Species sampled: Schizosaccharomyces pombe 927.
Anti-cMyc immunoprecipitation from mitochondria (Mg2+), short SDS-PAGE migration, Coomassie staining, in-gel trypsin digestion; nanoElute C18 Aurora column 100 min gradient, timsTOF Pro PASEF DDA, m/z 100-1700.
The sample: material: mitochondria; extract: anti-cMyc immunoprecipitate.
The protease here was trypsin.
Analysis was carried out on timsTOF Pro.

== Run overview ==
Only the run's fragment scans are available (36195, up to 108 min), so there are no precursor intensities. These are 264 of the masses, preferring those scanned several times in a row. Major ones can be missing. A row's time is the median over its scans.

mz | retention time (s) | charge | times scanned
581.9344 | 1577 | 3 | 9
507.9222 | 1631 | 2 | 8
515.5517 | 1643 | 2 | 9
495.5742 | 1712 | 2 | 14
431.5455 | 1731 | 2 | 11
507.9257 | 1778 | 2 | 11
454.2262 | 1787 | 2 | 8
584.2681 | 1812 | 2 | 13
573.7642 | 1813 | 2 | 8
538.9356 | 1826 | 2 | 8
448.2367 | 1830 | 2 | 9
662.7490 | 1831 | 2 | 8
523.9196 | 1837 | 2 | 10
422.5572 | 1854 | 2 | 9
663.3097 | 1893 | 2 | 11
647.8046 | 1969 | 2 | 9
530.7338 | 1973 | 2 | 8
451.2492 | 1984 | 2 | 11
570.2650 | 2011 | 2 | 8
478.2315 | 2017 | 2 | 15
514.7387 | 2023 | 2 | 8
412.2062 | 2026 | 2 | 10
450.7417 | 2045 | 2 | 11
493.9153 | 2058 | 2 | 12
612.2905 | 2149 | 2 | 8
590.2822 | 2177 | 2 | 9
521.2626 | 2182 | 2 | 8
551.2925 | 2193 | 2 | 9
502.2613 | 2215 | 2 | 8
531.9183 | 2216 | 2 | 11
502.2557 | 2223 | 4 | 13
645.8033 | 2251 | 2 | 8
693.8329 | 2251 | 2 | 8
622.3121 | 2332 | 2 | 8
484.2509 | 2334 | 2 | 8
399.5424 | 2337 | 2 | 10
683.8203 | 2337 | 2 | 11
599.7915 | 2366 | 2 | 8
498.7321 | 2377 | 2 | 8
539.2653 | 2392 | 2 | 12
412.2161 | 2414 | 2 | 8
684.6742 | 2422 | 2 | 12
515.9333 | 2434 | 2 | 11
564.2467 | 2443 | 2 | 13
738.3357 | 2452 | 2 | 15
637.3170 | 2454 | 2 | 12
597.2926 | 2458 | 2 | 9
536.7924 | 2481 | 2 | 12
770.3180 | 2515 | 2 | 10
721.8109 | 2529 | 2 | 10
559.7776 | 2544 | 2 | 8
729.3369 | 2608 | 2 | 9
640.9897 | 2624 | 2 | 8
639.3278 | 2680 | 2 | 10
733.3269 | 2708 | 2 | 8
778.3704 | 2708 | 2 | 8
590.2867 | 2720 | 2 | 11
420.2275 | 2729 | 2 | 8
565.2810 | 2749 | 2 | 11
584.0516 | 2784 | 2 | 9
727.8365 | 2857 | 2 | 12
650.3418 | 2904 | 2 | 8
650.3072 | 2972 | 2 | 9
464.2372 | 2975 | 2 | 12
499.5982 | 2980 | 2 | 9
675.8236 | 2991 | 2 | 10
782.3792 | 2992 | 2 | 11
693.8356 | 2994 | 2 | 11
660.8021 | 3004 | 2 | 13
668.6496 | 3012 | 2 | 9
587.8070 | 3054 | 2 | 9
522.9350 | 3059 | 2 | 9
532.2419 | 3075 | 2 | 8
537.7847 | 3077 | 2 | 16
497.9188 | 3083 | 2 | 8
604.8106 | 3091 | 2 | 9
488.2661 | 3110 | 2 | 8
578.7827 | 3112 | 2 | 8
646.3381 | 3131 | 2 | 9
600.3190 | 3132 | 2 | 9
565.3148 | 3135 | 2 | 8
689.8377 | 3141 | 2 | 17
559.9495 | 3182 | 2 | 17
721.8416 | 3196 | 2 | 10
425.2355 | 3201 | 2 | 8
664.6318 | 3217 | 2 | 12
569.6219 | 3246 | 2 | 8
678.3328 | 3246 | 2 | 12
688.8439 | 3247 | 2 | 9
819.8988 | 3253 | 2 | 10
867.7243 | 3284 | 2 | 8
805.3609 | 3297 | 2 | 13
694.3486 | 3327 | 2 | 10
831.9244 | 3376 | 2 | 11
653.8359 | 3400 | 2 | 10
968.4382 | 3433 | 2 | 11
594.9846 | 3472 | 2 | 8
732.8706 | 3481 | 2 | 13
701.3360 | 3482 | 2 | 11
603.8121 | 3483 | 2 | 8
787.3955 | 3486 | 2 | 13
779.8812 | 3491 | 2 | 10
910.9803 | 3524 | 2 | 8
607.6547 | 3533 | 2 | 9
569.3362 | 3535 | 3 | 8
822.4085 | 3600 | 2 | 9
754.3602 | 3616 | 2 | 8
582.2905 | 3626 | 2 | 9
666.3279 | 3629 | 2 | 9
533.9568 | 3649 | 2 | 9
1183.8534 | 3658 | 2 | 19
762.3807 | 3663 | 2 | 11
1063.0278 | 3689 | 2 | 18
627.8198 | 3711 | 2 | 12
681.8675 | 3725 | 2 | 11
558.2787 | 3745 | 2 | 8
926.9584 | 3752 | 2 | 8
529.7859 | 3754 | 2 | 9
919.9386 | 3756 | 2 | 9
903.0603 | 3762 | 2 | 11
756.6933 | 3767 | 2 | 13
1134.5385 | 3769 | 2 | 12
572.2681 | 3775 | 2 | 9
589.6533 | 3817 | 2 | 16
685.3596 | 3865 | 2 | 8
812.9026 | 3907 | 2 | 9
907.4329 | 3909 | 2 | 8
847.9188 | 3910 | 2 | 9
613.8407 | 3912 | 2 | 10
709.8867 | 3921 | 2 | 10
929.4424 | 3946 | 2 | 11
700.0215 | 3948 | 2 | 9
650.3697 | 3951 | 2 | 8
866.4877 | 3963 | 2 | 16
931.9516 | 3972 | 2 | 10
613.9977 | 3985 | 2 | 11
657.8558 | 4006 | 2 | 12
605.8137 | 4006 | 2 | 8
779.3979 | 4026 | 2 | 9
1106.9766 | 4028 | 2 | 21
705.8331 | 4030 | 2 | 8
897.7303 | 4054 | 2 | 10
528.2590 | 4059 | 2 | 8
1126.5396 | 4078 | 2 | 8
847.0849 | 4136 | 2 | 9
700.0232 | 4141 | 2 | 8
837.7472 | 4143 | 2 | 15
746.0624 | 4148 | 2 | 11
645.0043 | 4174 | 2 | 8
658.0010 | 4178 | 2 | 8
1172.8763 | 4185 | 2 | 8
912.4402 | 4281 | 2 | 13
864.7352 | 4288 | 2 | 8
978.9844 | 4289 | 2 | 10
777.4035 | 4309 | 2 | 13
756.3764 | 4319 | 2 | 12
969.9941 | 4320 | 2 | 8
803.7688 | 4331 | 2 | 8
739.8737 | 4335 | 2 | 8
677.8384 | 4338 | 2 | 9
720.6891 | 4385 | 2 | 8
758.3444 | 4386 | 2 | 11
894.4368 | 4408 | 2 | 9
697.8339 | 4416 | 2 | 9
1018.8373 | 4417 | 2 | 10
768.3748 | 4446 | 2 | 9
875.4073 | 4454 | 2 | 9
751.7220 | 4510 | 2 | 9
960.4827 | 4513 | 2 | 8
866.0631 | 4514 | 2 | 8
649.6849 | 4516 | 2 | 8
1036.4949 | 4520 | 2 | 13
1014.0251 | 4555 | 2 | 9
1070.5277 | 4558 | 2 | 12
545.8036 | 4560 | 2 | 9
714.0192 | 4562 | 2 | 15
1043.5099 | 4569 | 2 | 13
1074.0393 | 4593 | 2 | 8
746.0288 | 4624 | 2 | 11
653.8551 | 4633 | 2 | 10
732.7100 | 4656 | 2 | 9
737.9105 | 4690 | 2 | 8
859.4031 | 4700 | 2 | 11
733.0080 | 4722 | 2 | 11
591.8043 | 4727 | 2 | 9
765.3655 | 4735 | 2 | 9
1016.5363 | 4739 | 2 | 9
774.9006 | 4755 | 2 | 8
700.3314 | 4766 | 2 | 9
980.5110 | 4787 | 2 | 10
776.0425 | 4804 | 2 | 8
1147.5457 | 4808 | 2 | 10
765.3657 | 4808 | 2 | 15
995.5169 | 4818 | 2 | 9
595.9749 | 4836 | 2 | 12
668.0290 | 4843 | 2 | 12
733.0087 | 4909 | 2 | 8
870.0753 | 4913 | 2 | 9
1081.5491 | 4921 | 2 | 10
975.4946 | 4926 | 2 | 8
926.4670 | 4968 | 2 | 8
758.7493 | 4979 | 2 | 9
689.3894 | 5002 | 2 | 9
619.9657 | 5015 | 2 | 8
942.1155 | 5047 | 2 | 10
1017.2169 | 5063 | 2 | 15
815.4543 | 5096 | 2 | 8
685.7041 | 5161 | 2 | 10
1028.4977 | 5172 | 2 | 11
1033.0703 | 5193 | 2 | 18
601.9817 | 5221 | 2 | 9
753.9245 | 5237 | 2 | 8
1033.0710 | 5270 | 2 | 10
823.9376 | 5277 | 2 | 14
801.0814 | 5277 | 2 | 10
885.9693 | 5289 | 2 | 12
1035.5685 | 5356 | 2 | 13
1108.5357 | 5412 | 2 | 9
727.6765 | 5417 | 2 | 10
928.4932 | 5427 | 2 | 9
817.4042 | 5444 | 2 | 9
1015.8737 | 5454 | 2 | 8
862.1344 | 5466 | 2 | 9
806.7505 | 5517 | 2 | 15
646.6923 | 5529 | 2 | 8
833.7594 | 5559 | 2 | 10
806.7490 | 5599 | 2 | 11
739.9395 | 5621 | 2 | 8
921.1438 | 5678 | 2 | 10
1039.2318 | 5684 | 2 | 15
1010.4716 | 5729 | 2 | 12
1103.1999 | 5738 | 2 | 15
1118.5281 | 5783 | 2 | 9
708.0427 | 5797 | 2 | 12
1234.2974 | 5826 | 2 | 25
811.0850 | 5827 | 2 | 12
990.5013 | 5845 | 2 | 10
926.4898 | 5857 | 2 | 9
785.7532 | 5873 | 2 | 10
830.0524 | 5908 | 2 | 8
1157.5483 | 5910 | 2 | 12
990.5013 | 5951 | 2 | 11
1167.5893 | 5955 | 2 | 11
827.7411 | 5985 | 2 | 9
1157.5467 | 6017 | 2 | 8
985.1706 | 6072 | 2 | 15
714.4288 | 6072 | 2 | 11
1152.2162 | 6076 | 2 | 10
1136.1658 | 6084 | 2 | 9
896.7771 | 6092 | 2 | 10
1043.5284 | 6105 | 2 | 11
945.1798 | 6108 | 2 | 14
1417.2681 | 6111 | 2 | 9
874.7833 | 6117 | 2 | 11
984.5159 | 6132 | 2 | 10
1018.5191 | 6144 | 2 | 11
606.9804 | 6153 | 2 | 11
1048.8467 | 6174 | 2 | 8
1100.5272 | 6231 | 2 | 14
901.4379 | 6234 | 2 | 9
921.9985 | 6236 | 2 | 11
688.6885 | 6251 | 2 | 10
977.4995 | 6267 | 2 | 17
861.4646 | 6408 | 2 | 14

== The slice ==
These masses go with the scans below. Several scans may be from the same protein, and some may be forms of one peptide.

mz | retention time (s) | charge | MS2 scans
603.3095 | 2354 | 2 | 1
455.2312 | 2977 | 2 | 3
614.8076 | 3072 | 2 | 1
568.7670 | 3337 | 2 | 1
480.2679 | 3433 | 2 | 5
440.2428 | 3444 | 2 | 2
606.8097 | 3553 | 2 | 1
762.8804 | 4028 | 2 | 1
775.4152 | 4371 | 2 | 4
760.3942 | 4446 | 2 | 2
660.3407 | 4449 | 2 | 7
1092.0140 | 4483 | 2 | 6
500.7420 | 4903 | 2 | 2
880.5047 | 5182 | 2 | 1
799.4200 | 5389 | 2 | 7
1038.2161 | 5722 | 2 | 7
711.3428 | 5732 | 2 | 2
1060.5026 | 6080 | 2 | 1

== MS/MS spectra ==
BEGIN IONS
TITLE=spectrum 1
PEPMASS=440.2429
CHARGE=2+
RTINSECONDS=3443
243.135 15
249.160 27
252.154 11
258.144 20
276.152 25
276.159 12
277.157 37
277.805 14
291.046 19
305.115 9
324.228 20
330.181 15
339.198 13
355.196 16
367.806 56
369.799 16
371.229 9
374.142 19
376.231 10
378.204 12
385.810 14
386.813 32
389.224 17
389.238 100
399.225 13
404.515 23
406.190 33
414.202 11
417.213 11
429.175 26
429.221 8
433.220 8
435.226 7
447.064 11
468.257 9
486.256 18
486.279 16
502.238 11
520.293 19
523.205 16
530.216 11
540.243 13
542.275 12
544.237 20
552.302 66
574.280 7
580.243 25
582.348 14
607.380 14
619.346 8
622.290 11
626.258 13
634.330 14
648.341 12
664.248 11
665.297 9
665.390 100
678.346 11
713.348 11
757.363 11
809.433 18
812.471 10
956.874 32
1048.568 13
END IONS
Assignments:
| m/z | ion |
|---|---|
| 276.152 | y2 +EK |
| 389.238 | y3 +L |
| 552.302 | y4 +Y |
| 665.390 | y5 +L |
| 258.144 | y2-H2O |
| 371.229 | y3-H2O |
Matches: {"DVLYLEK": "high"}
From: Zinc-type alcohol dehydrogenase-like protein C16A3.02c (SPBC16A3.02c, O42909)

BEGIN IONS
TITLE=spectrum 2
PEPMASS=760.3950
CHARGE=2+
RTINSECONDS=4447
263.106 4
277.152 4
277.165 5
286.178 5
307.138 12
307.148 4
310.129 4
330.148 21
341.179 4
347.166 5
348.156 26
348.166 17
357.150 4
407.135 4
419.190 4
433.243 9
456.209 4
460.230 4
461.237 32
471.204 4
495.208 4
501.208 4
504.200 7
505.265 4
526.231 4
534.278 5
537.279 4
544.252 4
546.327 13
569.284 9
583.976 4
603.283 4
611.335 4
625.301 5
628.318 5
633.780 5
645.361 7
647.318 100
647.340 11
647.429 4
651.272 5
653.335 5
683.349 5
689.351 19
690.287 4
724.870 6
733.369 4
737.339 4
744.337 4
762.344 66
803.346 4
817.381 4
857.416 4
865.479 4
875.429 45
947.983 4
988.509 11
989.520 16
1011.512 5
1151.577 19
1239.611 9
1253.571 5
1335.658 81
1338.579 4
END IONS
Assignments:
| m/z | ion |
|---|---|
| 307.148 | y2 +C(+57.02)K |
| 647.318 | y6 |
| 762.344 | y7 +D |
| 875.429 | y8 +I |
| 988.509 | y9 +L |
| 1151.577 | y10 +Y |
| 1335.658 | y12 +PS |
| 724.870 | y13++ +I |
| 645.361 | b6 |
| 744.337 | y7-H2O |
| 857.416 | y8-H2O |
| 277.152 | int(YL) |
| 330.148 | int(PSY-H2O) |
| 341.179 | int(PSGV) |
| 348.156 | int(PSY) |
| 461.237 | int(IPSY) |
| 505.265 | int(YLID) |
| 689.351 | int(PSYLID) |
Matches: {"AIPSYLIDPSGVC(+57.02)K": "high"}
From: ER degradation-enhancing alpha-mannosidase-like protein 1 (mnl1, O94726)

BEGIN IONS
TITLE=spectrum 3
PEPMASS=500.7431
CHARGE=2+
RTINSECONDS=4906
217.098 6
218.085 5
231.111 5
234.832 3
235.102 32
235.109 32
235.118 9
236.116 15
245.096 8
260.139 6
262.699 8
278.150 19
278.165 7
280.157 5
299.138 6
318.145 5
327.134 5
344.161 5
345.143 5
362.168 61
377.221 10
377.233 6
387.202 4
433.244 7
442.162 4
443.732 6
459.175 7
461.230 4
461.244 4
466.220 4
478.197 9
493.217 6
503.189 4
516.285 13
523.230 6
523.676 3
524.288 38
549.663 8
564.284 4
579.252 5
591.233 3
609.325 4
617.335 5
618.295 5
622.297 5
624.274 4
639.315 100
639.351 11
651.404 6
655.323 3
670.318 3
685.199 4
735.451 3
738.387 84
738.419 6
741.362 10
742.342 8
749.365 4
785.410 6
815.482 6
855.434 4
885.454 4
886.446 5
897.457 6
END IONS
Assignments:
| m/z | ion |
|---|---|
| 278.150 | y2 +MK |
| 377.221 | y3 +V |
| 524.288 | y4 +F |
| 639.315 | y5 +D |
| 738.387 | y6 +V |
| 885.454 | y7 +F |
| 362.168 | b3 +DFV |
| 624.274 | b5 +DF |
| 622.297 | y5-NH3 |
| 245.096 | b2-H2O |
| 344.161 | b3-H2O |
| 235.109 | a2 |
Matches: {"DFVDFVMK": "high"}
From: Zinc-type alcohol dehydrogenase-like protein C16A3.02c (SPBC16A3.02c, O42909)

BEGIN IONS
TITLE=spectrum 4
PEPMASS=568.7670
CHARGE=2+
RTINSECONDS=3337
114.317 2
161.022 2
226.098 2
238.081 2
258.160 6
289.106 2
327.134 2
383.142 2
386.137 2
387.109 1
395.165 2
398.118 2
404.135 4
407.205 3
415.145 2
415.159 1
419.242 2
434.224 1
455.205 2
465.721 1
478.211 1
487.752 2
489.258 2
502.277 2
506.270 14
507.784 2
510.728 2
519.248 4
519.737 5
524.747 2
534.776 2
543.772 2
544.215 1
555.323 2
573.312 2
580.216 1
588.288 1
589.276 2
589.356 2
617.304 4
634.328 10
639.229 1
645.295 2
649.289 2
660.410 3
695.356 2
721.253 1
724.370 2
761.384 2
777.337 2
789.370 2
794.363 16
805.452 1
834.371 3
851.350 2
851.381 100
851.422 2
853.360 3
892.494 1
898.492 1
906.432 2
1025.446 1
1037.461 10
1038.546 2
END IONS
Assignments:
| m/z | ion |
|---|---|
| 419.242 | y3 +FPR |
| 506.270 | y4 +S |
| 634.328 | y5 +Q |
| 794.363 | y6 +C(+57.02) |
| 851.381 | y7 +G |
| 1037.461 | y8 +W |
| 617.304 | y5-NH3 |
| 777.337 | y6-NH3 |
| 510.728 | y8-NH3++ |
| 258.160 | a2 |
| 404.135 | int(WGC(+57.02)) |
Matches: {"VWGC(+57.02)QSFPR": "high"}
From: Zinc-type alcohol dehydrogenase-like protein C16A3.02c (SPBC16A3.02c, O42909)

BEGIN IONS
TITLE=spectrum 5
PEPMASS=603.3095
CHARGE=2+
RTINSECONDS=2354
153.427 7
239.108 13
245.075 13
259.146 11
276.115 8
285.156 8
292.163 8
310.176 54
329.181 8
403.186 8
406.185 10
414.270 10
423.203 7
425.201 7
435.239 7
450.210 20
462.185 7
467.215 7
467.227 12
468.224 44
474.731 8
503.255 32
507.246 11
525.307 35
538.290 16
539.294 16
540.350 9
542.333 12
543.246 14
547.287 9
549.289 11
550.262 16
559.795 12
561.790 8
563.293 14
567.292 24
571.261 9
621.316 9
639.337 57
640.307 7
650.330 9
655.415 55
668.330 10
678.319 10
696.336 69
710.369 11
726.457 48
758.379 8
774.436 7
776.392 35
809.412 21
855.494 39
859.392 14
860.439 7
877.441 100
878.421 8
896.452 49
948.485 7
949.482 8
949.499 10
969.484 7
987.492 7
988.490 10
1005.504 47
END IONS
Assignments:
| m/z | ion |
|---|---|
| 310.176 | y2 +YK |
| 425.201 | y3 +D |
| 538.290 | y4 +L |
| 639.337 | y5 +T |
| 776.392 | y6 +H |
| 877.441 | y7 +T |
| 948.485 | y8 +A |
| 1005.504 | y9 +G |
| 503.255 | y9++ |
| 559.795 | y10++ +L |
| 329.181 | b4 |
| 567.292 | b6 +TH |
| 668.330 | b7 +T |
| 896.452 | b9 +LD |
| 621.316 | y5-H2O |
| 758.379 | y6-H2O |
| 987.492 | y9-H2O |
| 988.490 | y9-NH3 |
| 549.289 | b6-H2O |
| 650.330 | b7-H2O |
| 878.421 | b9-H2O |
| 539.294 | a6 |
| 467.227 | int(HTLD) |
| 949.482 | y8 iso1 |
Matches: {"SLGATHTLDYK": "high"}
From: Zinc-type alcohol dehydrogenase-like protein C16A3.02c (SPBC16A3.02c, O42909)

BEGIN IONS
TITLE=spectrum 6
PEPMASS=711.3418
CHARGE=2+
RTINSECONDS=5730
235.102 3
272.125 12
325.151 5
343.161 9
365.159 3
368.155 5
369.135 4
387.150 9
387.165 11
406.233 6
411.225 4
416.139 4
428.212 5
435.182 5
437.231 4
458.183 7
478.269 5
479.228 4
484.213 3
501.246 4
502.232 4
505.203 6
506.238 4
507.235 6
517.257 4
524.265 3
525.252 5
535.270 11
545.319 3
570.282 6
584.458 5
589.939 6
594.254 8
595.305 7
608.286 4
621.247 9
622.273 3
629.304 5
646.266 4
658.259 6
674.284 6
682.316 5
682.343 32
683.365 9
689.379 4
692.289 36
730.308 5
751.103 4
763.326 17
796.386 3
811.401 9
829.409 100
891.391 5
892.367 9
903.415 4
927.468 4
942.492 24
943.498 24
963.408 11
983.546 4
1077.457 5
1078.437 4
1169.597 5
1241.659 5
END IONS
Assignments: -
Matches: none found

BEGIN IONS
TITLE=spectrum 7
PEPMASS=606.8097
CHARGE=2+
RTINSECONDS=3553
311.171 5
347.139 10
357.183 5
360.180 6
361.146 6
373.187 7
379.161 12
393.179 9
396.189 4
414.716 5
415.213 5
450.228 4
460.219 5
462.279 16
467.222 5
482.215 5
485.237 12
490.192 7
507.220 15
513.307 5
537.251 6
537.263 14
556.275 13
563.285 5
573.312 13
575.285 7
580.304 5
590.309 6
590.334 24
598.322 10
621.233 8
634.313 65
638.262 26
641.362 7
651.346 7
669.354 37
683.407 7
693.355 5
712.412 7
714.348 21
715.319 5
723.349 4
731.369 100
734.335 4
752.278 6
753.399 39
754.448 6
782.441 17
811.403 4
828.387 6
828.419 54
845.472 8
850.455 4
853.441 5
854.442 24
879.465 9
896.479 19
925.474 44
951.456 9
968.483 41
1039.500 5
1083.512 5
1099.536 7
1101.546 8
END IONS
Assignments:
| m/z | ion |
|---|---|
| 462.279 | y4 |
| 590.334 | y5 +Q |
| 753.399 | y6 +Y |
| 854.442 | y7 +T |
| 968.483 | y8 +N |
| 1099.536 | y9 +M |
| 460.219 | b4 |
| 573.312 | y5-NH3 |
| 951.456 | y8-NH3 |
| 347.139 | int(MNT) |
| 379.161 | int(NTY) |
| 393.179 | int(TYQ) |
| 507.220 | int(NTYQ) |
Matches: {"LMNTYQMIAK": "high"}
From: Zinc-type alcohol dehydrogenase-like protein C16A3.02c (SPBC16A3.02c, O42909)
Probable second peptide in the scan: APTASQLLNPPPPSSSTR [z=3] - y5 537.263, b6 556.275, y6 634.313, b7 669.354, y7 731.369, b8 782.441, y8 828.419, y9 925.474

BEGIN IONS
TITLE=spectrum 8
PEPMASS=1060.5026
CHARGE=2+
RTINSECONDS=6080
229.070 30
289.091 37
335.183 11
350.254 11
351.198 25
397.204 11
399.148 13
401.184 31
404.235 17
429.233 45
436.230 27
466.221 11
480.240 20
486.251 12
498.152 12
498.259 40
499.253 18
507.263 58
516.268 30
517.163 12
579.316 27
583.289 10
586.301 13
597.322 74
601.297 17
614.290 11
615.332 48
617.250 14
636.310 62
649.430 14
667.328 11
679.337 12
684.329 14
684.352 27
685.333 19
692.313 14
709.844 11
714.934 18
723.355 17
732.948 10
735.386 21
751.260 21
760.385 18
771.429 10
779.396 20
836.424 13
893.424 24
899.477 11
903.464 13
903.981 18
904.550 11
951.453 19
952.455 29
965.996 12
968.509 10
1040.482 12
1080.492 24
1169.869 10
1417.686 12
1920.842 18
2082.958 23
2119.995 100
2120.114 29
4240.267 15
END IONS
Assignments:
| m/z | ion |
|---|---|
| 436.230 | y3 +FNR |
| 507.263 | y4 +A |
| 636.310 | y5 +E |
| 735.386 | y6 +V |
| 836.424 | y7 +T |
| 951.453 | y8 +D |
| 1080.492 | y9 +E |
| 614.290 | y10++ +F |
| 429.233 | b4 |
| 516.268 | b5 +S |
| 615.332 | b6 +V |
| 893.424 | b8 +YD |
| 1040.482 | b9 +F |
| 498.259 | b5-H2O |
| 597.322 | b6-H2O |
| 760.385 | b7-H2O |
Matches: {"TVIDSVYDFEDTVEAFNR": "high"}
From: Zinc-type alcohol dehydrogenase-like protein C16A3.02c (SPBC16A3.02c, O42909)

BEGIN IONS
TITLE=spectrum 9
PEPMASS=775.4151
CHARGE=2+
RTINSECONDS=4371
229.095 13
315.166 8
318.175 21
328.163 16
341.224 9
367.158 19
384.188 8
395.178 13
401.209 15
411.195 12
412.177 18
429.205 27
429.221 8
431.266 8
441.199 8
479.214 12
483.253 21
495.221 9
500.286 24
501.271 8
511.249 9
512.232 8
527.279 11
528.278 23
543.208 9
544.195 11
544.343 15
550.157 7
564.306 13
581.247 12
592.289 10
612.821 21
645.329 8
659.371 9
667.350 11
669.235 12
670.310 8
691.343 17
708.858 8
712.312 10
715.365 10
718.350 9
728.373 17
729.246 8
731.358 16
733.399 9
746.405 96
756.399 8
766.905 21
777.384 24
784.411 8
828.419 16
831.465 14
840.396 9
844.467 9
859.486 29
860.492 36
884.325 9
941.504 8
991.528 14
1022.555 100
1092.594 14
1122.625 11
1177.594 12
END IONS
Assignments:
| m/z | ion |
|---|---|
| 318.175 | y3 +GNK |
| 431.266 | y4 +I |
| 544.343 | y5 +I |
| 659.371 | y6 +D |
| 746.405 | y7 +S |
| 859.486 | y8 +I |
| 1022.555 | y9 +Y |
| 315.166 | b3 +VTN |
| 429.205 | b4 +N |
| 528.278 | b5 +V |
| 691.343 | b6 +Y |
| 411.195 | b4-H2O |
| 412.177 | b4-NH3 |
| 511.249 | b5-NH3 |
| 766.905 | prec-NH3++ |
| 229.095 | int(NN) |
| 328.163 | int(NNV) |
| 479.214 | int(YISD) |
Matches: {"VTNNVYISDIIGNK": "high"}
From: ER degradation-enhancing alpha-mannosidase-like protein 1 (mnl1, O94726)

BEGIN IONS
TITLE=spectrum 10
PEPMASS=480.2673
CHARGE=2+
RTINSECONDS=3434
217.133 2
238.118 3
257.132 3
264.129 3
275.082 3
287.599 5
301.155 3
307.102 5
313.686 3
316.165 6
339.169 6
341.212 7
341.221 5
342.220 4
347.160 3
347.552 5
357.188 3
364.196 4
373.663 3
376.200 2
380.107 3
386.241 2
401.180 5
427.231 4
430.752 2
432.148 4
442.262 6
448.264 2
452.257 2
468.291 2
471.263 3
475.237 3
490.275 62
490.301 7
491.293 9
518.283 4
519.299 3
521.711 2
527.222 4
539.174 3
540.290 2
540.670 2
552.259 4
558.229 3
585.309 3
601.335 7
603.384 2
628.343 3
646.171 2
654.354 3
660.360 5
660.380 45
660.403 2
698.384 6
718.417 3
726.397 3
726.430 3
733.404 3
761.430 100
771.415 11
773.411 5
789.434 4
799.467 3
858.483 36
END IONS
Assignments:
| m/z | ion |
|---|---|
| 490.275 | y4 |
| 660.380 | y6 +GI |
| 761.430 | y7 +T |
| 858.483 | y8 +P |
| 376.200 | y3-NH3 |
| 339.169 | b4-H2O |
| 452.257 | b5-H2O |
| 471.263 | prec-H2O++ |
| 316.165 | int(PFA) |
Matches: {"TPTGIPFAR": "fairly high"}
From: ER degradation-enhancing alpha-mannosidase-like protein 1 (mnl1, O94726)

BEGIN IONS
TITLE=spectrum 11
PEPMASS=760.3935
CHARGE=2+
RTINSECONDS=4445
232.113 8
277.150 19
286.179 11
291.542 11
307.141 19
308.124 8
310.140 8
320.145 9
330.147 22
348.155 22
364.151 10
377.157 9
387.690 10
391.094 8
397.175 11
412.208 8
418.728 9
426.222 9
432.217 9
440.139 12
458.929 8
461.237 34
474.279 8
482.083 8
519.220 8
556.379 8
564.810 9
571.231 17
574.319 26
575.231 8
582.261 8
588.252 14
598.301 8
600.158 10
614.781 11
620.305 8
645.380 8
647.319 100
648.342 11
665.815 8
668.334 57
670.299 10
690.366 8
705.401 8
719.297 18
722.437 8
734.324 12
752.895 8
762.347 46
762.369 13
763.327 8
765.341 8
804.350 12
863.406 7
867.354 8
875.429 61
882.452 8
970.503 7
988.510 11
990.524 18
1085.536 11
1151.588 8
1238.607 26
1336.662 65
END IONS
The same precursor as scan 2 and at about the same time. The peaks in common include scan 2's y2, y6, y7, y8, y9 and y10.
Assignments:
| m/z | ion |
|---|---|
| 307.141 | y2 +C(+57.02)K |
| 647.319 | y6 |
| 762.347 | y7 +D |
| 875.429 | y8 +I |
| 988.510 | y9 +L |
| 1151.588 | y10 +Y |
| 1238.607 | y11 +S |
| 668.334 | y12++ +P |
| 970.503 | y9-H2O |
| 330.147 | int(PSY-H2O) |
| 348.155 | int(PSY) |
| 461.237 | int(IPSY) |
| 574.319 | int(PSYLI) |
Matches: {"AIPSYLIDPSGVC(+57.02)K": "high"}
From: ER degradation-enhancing alpha-mannosidase-like protein 1 (mnl1, O94726)

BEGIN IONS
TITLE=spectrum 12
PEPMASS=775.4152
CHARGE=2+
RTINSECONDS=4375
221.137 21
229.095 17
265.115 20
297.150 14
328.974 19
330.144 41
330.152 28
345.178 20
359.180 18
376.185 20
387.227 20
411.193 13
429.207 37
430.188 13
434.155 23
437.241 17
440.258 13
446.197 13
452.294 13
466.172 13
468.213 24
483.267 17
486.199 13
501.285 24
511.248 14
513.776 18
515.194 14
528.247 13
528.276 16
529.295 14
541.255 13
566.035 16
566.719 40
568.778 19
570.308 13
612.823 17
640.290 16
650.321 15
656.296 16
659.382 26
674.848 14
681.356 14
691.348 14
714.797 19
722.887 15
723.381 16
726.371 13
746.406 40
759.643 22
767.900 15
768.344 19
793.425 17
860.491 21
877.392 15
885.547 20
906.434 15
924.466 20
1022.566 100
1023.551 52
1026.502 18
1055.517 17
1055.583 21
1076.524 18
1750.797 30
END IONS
Same precursor as scan 9 and at about the same time. Shared peaks include that scan's b4, b5, b6, y6, y7 and y9.
Assignments:
| m/z | ion |
|---|---|
| 659.382 | y6 |
| 746.406 | y7 +S |
| 1022.566 | y9 +YI |
| 429.207 | b4 |
| 528.276 | b5 +V |
| 691.348 | b6 +Y |
| 297.150 | b3-H2O |
| 411.193 | b4-H2O |
| 511.248 | b5-NH3 |
| 330.144 | int(TNN) |
Matches: {"VTNNVYISDIIGNK": "fairly high"}
From: ER degradation-enhancing alpha-mannosidase-like protein 1 (mnl1, O94726)

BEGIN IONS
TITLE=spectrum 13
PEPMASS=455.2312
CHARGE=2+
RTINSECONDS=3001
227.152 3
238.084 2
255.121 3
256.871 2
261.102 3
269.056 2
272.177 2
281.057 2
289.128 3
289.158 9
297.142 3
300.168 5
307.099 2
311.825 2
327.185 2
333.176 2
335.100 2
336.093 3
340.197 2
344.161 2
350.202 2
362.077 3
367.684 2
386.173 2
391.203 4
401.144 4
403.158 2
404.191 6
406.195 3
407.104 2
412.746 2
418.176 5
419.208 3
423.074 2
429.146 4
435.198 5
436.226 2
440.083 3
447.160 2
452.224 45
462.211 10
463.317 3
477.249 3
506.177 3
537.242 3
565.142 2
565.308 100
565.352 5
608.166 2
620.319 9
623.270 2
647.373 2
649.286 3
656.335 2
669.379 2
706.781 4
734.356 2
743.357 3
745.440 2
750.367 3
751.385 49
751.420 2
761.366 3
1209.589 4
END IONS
Assignments:
| m/z | ion |
|---|---|
| 289.158 | y2 +NR |
| 452.224 | y3 +Y |
| 565.308 | y4 +L |
| 751.385 | y5 +W |
| 435.198 | y3-NH3 |
| 734.356 | y5-NH3 |
| 367.684 | y5-NH3++ |
| 272.177 | int(WL-CO) |
| 300.168 | int(WL) |
Matches: {"SAWLYNR": "high"}
From: Zinc-type alcohol dehydrogenase-like protein C16A3.02c (SPBC16A3.02c, O42909)

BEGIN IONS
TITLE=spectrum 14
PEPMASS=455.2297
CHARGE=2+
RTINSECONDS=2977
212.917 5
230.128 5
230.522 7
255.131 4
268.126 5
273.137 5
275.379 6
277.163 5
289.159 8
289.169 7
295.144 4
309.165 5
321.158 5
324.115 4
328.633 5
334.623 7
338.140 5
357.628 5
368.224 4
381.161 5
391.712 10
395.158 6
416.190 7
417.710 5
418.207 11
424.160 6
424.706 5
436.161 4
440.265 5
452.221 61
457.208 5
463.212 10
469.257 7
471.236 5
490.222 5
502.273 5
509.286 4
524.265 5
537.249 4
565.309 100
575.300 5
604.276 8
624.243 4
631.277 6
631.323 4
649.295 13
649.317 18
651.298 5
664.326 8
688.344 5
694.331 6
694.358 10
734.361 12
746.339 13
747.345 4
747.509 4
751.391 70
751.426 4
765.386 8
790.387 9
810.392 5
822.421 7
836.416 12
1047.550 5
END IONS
The same precursor as scan 13 and at about the same time. Recurring here: that scan's y2, y3, y4 and y5.
Assignments:
| m/z | ion |
|---|---|
| 289.159 | y2 +NR |
| 452.221 | y3 +Y |
| 565.309 | y4 +L |
| 751.391 | y5 +W |
| 822.421 | y6 +A |
| 734.361 | y5-NH3 |
Matches: {"SAWLYNR": "high"}
From: Zinc-type alcohol dehydrogenase-like protein C16A3.02c (SPBC16A3.02c, O42909)

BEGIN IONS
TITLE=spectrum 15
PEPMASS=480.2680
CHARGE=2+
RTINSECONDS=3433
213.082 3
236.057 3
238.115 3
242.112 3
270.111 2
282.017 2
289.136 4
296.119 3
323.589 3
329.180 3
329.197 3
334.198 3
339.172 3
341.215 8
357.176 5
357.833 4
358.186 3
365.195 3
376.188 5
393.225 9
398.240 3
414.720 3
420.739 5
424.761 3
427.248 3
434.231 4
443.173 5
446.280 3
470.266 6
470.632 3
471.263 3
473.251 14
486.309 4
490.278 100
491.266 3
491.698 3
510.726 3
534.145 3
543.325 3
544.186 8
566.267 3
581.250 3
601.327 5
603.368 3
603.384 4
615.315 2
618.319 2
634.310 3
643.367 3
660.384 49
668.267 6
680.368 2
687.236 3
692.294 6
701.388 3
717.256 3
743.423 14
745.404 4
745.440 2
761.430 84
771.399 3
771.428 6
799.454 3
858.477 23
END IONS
The same precursor as scan 10 and at about the same time. Shared peaks include scan 10's y4, y6, y7 and y8.
Assignments:
| m/z | ion |
|---|---|
| 393.225 | y3 +FAR |
| 490.278 | y4 +P |
| 603.368 | y5 +I |
| 660.384 | y6 +G |
| 761.430 | y7 +T |
| 858.477 | y8 +P |
| 357.176 | b4 |
| 470.266 | b5 +I |
| 473.251 | y4-NH3 |
| 643.367 | y6-NH3 |
| 743.423 | y7-H2O |
| 420.739 | y8-H2O++ |
| 339.172 | b4-H2O |
| 329.180 | a4 |
| 471.263 | prec-H2O++ |
Matches: {"TPTGIPFAR": "high"}
From: ER degradation-enhancing alpha-mannosidase-like protein 1 (mnl1, O94726)

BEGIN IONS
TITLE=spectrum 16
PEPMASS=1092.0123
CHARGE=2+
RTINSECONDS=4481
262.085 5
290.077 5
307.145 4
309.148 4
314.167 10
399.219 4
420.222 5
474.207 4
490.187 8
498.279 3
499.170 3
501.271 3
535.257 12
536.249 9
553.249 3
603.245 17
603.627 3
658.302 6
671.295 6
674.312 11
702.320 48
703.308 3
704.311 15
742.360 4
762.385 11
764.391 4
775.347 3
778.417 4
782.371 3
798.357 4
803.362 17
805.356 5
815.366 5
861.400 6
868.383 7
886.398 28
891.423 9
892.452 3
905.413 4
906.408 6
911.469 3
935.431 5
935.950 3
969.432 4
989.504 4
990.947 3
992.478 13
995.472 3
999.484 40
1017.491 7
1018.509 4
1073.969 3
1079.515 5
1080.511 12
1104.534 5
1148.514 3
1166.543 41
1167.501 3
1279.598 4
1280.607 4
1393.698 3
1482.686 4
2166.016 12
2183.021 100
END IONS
Assignments:
| m/z | ion |
|---|---|
| 307.145 | y2 +C(+57.02)K |
| 420.222 | y3 +L |
| 535.257 | y4 +D |
| 762.385 | y6 +NL |
| 891.423 | y7 +E |
| 992.478 | y8 +T |
| 1079.515 | y9 +S |
| 1166.543 | y10 +S |
| 1279.598 | y11 +I |
| 935.431 | y16++ |
| 314.167 | b3 +ALE |
| 474.207 | b4 +C(+57.02) |
| 603.245 | b5 +E |
| 702.320 | b6 +V |
| 803.362 | b7 +T |
| 1017.491 | b9 +TI |
| 1104.534 | b10 +S |
| 1148.514 | y10-H2O |
| 782.371 | y14-NH3++ |
| 990.947 | y17-H2O++ |
| 886.398 | b8-H2O |
| 999.484 | b9-H2O |
| 989.504 | a9 |
| 2183.021 | prec |
| 1280.607 | y11 iso1 |
Matches: {"ALEC(+57.02)EVTTISSTENLDLC(+57.02)K": "high"}
From: Zinc-type alcohol dehydrogenase-like protein C16A3.02c (SPBC16A3.02c, O42909)

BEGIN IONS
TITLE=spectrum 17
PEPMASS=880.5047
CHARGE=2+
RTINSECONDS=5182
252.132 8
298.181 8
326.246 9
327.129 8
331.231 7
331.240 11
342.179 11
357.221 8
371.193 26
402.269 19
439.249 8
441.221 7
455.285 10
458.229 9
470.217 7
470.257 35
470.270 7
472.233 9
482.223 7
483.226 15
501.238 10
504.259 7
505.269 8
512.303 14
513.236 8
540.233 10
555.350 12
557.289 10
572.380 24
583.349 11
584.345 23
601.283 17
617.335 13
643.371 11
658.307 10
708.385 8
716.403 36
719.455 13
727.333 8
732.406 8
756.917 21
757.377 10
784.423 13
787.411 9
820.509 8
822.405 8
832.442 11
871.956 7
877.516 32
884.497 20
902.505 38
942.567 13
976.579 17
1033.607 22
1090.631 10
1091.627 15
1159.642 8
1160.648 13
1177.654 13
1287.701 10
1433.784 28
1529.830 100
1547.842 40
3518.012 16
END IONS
Assignments:
| m/z | ion |
|---|---|
| 331.231 | y3 +LAK |
| 402.269 | y4 +A |
| 572.380 | y6 +AV |
| 719.455 | y7 +F |
| 877.516 | y9 +GT |
| 976.579 | y10 +V |
| 1033.607 | y11 +G |
| 1090.631 | y12 +G |
| 1177.654 | y13 +S |
| 1547.842 | y17 |
| 326.246 | b3 +LVI |
| 455.285 | b4 +E |
| 512.303 | b5 +G |
| 583.349 | b6 +A |
| 784.423 | b9 +SGG |
| 555.350 | y6-NH3 |
| 1159.642 | y13-H2O |
| 1160.648 | y13-NH3 |
| 1287.701 | y15-H2O |
| 1529.830 | y17-H2O |
| 371.193 | int(IEGA) |
Matches: {"LVIEGASGGVGTFAVALAK": "high"}
From: Zinc-type alcohol dehydrogenase-like protein C16A3.02c (SPBC16A3.02c, O42909)
Probable second peptide in the scan: ETPTATGSLSVVINAGSR [z=2] - b6 601.283, y6 617.335, b7 658.307, y7 716.403, y9 902.505

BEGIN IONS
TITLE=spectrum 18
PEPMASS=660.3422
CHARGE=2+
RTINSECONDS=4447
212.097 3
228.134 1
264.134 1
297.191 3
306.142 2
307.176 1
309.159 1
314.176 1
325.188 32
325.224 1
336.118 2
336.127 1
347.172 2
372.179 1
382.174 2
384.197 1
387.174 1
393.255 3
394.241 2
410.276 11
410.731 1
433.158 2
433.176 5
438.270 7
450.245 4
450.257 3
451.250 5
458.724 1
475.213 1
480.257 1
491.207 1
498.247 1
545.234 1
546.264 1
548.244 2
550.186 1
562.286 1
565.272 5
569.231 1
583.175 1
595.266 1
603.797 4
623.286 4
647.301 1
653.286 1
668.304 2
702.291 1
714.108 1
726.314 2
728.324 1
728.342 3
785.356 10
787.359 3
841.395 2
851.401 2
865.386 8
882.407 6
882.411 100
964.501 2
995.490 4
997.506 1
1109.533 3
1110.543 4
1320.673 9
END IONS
Assignments:
| m/z | ion |
|---|---|
| 450.245 | y4 |
| 565.272 | y5 +D |
| 728.342 | y6 +Y |
| 785.356 | y7 +G |
| 882.411 | y8 +P |
| 995.490 | y9 +I |
| 498.247 | y9++ |
| 1109.533 | y10 +N |
| 603.797 | y11++ +P |
| 325.188 | b3 +LPN |
| 438.270 | b4 +I |
| 548.244 | y5-NH3 |
| 865.386 | y8-NH3 |
| 546.264 | y10-H2O++ |
| 307.176 | b3-H2O |
| 297.191 | a3 |
| 410.276 | a4 |
| 228.134 | int(NI) |
| 336.118 | int(GYD) |
| 1110.543 | y10 iso1 |
Matches: {"LPNIPGYDFAGR": "high"}
From: Zinc-type alcohol dehydrogenase-like protein C16A3.02c (SPBC16A3.02c, O42909)

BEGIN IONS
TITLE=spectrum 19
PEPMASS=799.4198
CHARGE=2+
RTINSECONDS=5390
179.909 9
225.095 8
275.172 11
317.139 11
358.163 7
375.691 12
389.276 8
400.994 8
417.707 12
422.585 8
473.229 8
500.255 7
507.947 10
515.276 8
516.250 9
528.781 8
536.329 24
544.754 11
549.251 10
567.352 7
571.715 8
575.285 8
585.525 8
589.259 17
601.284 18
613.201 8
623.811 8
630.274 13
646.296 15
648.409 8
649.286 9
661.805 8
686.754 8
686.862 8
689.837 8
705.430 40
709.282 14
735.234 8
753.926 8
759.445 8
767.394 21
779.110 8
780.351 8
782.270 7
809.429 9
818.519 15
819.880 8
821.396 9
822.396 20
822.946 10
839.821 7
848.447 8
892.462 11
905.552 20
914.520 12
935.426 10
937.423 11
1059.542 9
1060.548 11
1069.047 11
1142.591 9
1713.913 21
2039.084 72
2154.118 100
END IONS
Assignments: -
Matches: unidentified

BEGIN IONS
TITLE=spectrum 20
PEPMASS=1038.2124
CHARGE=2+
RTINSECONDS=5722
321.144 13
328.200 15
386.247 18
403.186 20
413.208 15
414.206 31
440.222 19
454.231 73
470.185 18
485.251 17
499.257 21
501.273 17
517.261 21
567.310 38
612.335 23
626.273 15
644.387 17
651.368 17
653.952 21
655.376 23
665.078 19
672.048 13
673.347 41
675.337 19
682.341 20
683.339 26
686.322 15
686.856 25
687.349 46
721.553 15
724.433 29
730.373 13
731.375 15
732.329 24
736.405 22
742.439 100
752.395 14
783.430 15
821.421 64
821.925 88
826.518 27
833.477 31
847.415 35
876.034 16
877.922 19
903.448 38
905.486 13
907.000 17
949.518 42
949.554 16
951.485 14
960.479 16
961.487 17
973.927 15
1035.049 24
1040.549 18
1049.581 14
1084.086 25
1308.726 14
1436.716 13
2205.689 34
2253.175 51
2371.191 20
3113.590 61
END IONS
Assignments: -
Matches: not identified

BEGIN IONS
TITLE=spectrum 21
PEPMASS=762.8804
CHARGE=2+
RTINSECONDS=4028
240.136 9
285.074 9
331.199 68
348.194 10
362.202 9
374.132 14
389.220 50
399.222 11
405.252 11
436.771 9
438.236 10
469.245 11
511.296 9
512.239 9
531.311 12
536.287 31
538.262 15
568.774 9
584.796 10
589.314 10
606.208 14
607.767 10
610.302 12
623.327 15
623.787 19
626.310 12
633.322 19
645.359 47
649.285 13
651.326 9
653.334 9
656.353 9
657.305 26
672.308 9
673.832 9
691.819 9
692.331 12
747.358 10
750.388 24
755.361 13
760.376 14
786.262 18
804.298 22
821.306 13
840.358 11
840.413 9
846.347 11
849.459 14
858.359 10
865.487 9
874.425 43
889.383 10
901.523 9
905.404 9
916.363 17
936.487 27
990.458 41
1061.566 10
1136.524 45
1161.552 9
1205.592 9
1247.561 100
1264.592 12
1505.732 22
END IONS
Assignments:
| m/z | ion |
|---|---|
| 331.199 | y3 +PSK |
| 531.311 | y5 +SL |
| 645.359 | y6 +N |
| 760.376 | y7 +D |
| 874.425 | y8 +N |
| 1136.524 | y10 +FD |
| 568.774 | y10++ |
| 1264.592 | y11 +Q |
| 389.220 | b3 +FLQ |
| 536.287 | b4 +F |
| 651.326 | b5 +D |
| 1247.561 | y11-NH3 |
| 623.787 | y11-H2O++ |
| 747.358 | b6-H2O |
Matches: {"FLQFDNDNSLPSK": "fairly high"}
From: ER degradation-enhancing alpha-mannosidase-like protein 1 (mnl1, O94726)

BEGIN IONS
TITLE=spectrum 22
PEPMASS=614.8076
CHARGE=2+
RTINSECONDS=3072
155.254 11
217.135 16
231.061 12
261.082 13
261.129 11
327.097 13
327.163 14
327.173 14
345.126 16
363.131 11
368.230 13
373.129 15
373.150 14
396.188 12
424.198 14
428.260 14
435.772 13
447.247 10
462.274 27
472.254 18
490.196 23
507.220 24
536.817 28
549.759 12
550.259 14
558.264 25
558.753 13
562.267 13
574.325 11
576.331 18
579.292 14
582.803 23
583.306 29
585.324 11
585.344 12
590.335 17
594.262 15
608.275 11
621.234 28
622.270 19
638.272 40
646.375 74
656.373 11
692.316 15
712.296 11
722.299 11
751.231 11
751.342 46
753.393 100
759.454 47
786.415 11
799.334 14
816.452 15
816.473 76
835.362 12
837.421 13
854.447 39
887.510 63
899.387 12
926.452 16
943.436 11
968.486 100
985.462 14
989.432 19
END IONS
Compared with scan 7, the neutral mass is about 16.00 Da heavier. Shared peaks include that scan's y4, y5, y6, y7 and y8.
Assignments:
| m/z | ion |
|---|---|
| 462.274 | y4 |
| 590.335 | y5 +Q |
| 753.393 | y6 +Y |
| 854.447 | y7 +T |
| 968.486 | y8 +N |
| 558.264 | y9++ +M(+15.99) |
| 261.129 | b2 +LM(+15.99) |
| 837.421 | y7-NH3 |
| 549.759 | y9-NH3++ |
| 582.803 | prec-CH4SO++ |
| 363.131 | int(M(+15.99)NT) |
| 507.220 | int(NTYQ) |
| 550.259 | y9-NH3++ iso1 |
| 583.306 | prec-CH4SO++ iso1 |
Matches: {"LM(+15.99)NTYQMIAK": "high"}
From: Zinc-type alcohol dehydrogenase-like protein C16A3.02c (SPBC16A3.02c, O42909)

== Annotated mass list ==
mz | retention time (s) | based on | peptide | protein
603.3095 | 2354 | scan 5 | SLGATHTLDYK | SPBC16A3.02c
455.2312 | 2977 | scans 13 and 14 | SAWLYNR | SPBC16A3.02c
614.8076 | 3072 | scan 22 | LM(+15.99)NTYQMIAK | SPBC16A3.02c
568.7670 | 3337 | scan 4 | VWGC(+57.02)QSFPR | SPBC16A3.02c
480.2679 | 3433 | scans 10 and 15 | TPTGIPFAR | mnl1
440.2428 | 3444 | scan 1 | DVLYLEK | SPBC16A3.02c
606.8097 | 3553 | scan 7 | LMNTYQMIAK | SPBC16A3.02c
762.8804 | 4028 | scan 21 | FLQFDNDNSLPSK | mnl1
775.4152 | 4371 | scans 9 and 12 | VTNNVYISDIIGNK | mnl1
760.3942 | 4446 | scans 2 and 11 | AIPSYLIDPSGVC(+57.02)K | mnl1
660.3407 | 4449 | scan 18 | LPNIPGYDFAGR | SPBC16A3.02c
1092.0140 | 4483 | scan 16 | ALEC(+57.02)EVTTISSTENLDLC(+57.02)K | SPBC16A3.02c
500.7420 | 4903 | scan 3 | DFVDFVMK | SPBC16A3.02c
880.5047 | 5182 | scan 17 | LVIEGASGGVGTFAVALAK | SPBC16A3.02c
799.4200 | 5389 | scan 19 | not assigned | -
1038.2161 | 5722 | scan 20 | not assigned | -
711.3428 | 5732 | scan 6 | not assigned | -
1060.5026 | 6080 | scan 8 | TVIDSVYDFEDTVEAFNR | SPBC16A3.02c

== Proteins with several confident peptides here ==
- Scans 1, 3, 4, 5, 7, 8, 13, 14, 16, 17, 18 and 22: 10 peptides of Zinc-type alcohol dehydrogenase-like protein C16A3.02c (SPBC16A3.02c, O42909). These scans cover residues 13-19, 25-31, 62-71, 76-87, 104-112, 169-217, 303-310 and 315-332 of its 347 residues.
- Scans 2, 9, 10, 11, 12, 15 and 21: 4 peptides of ER degradation-enhancing alpha-mannosidase-like protein 1 (mnl1, O94726). These scans cover residues 179-187, 532-545, 571-584 and 650-662 of its 787 residues.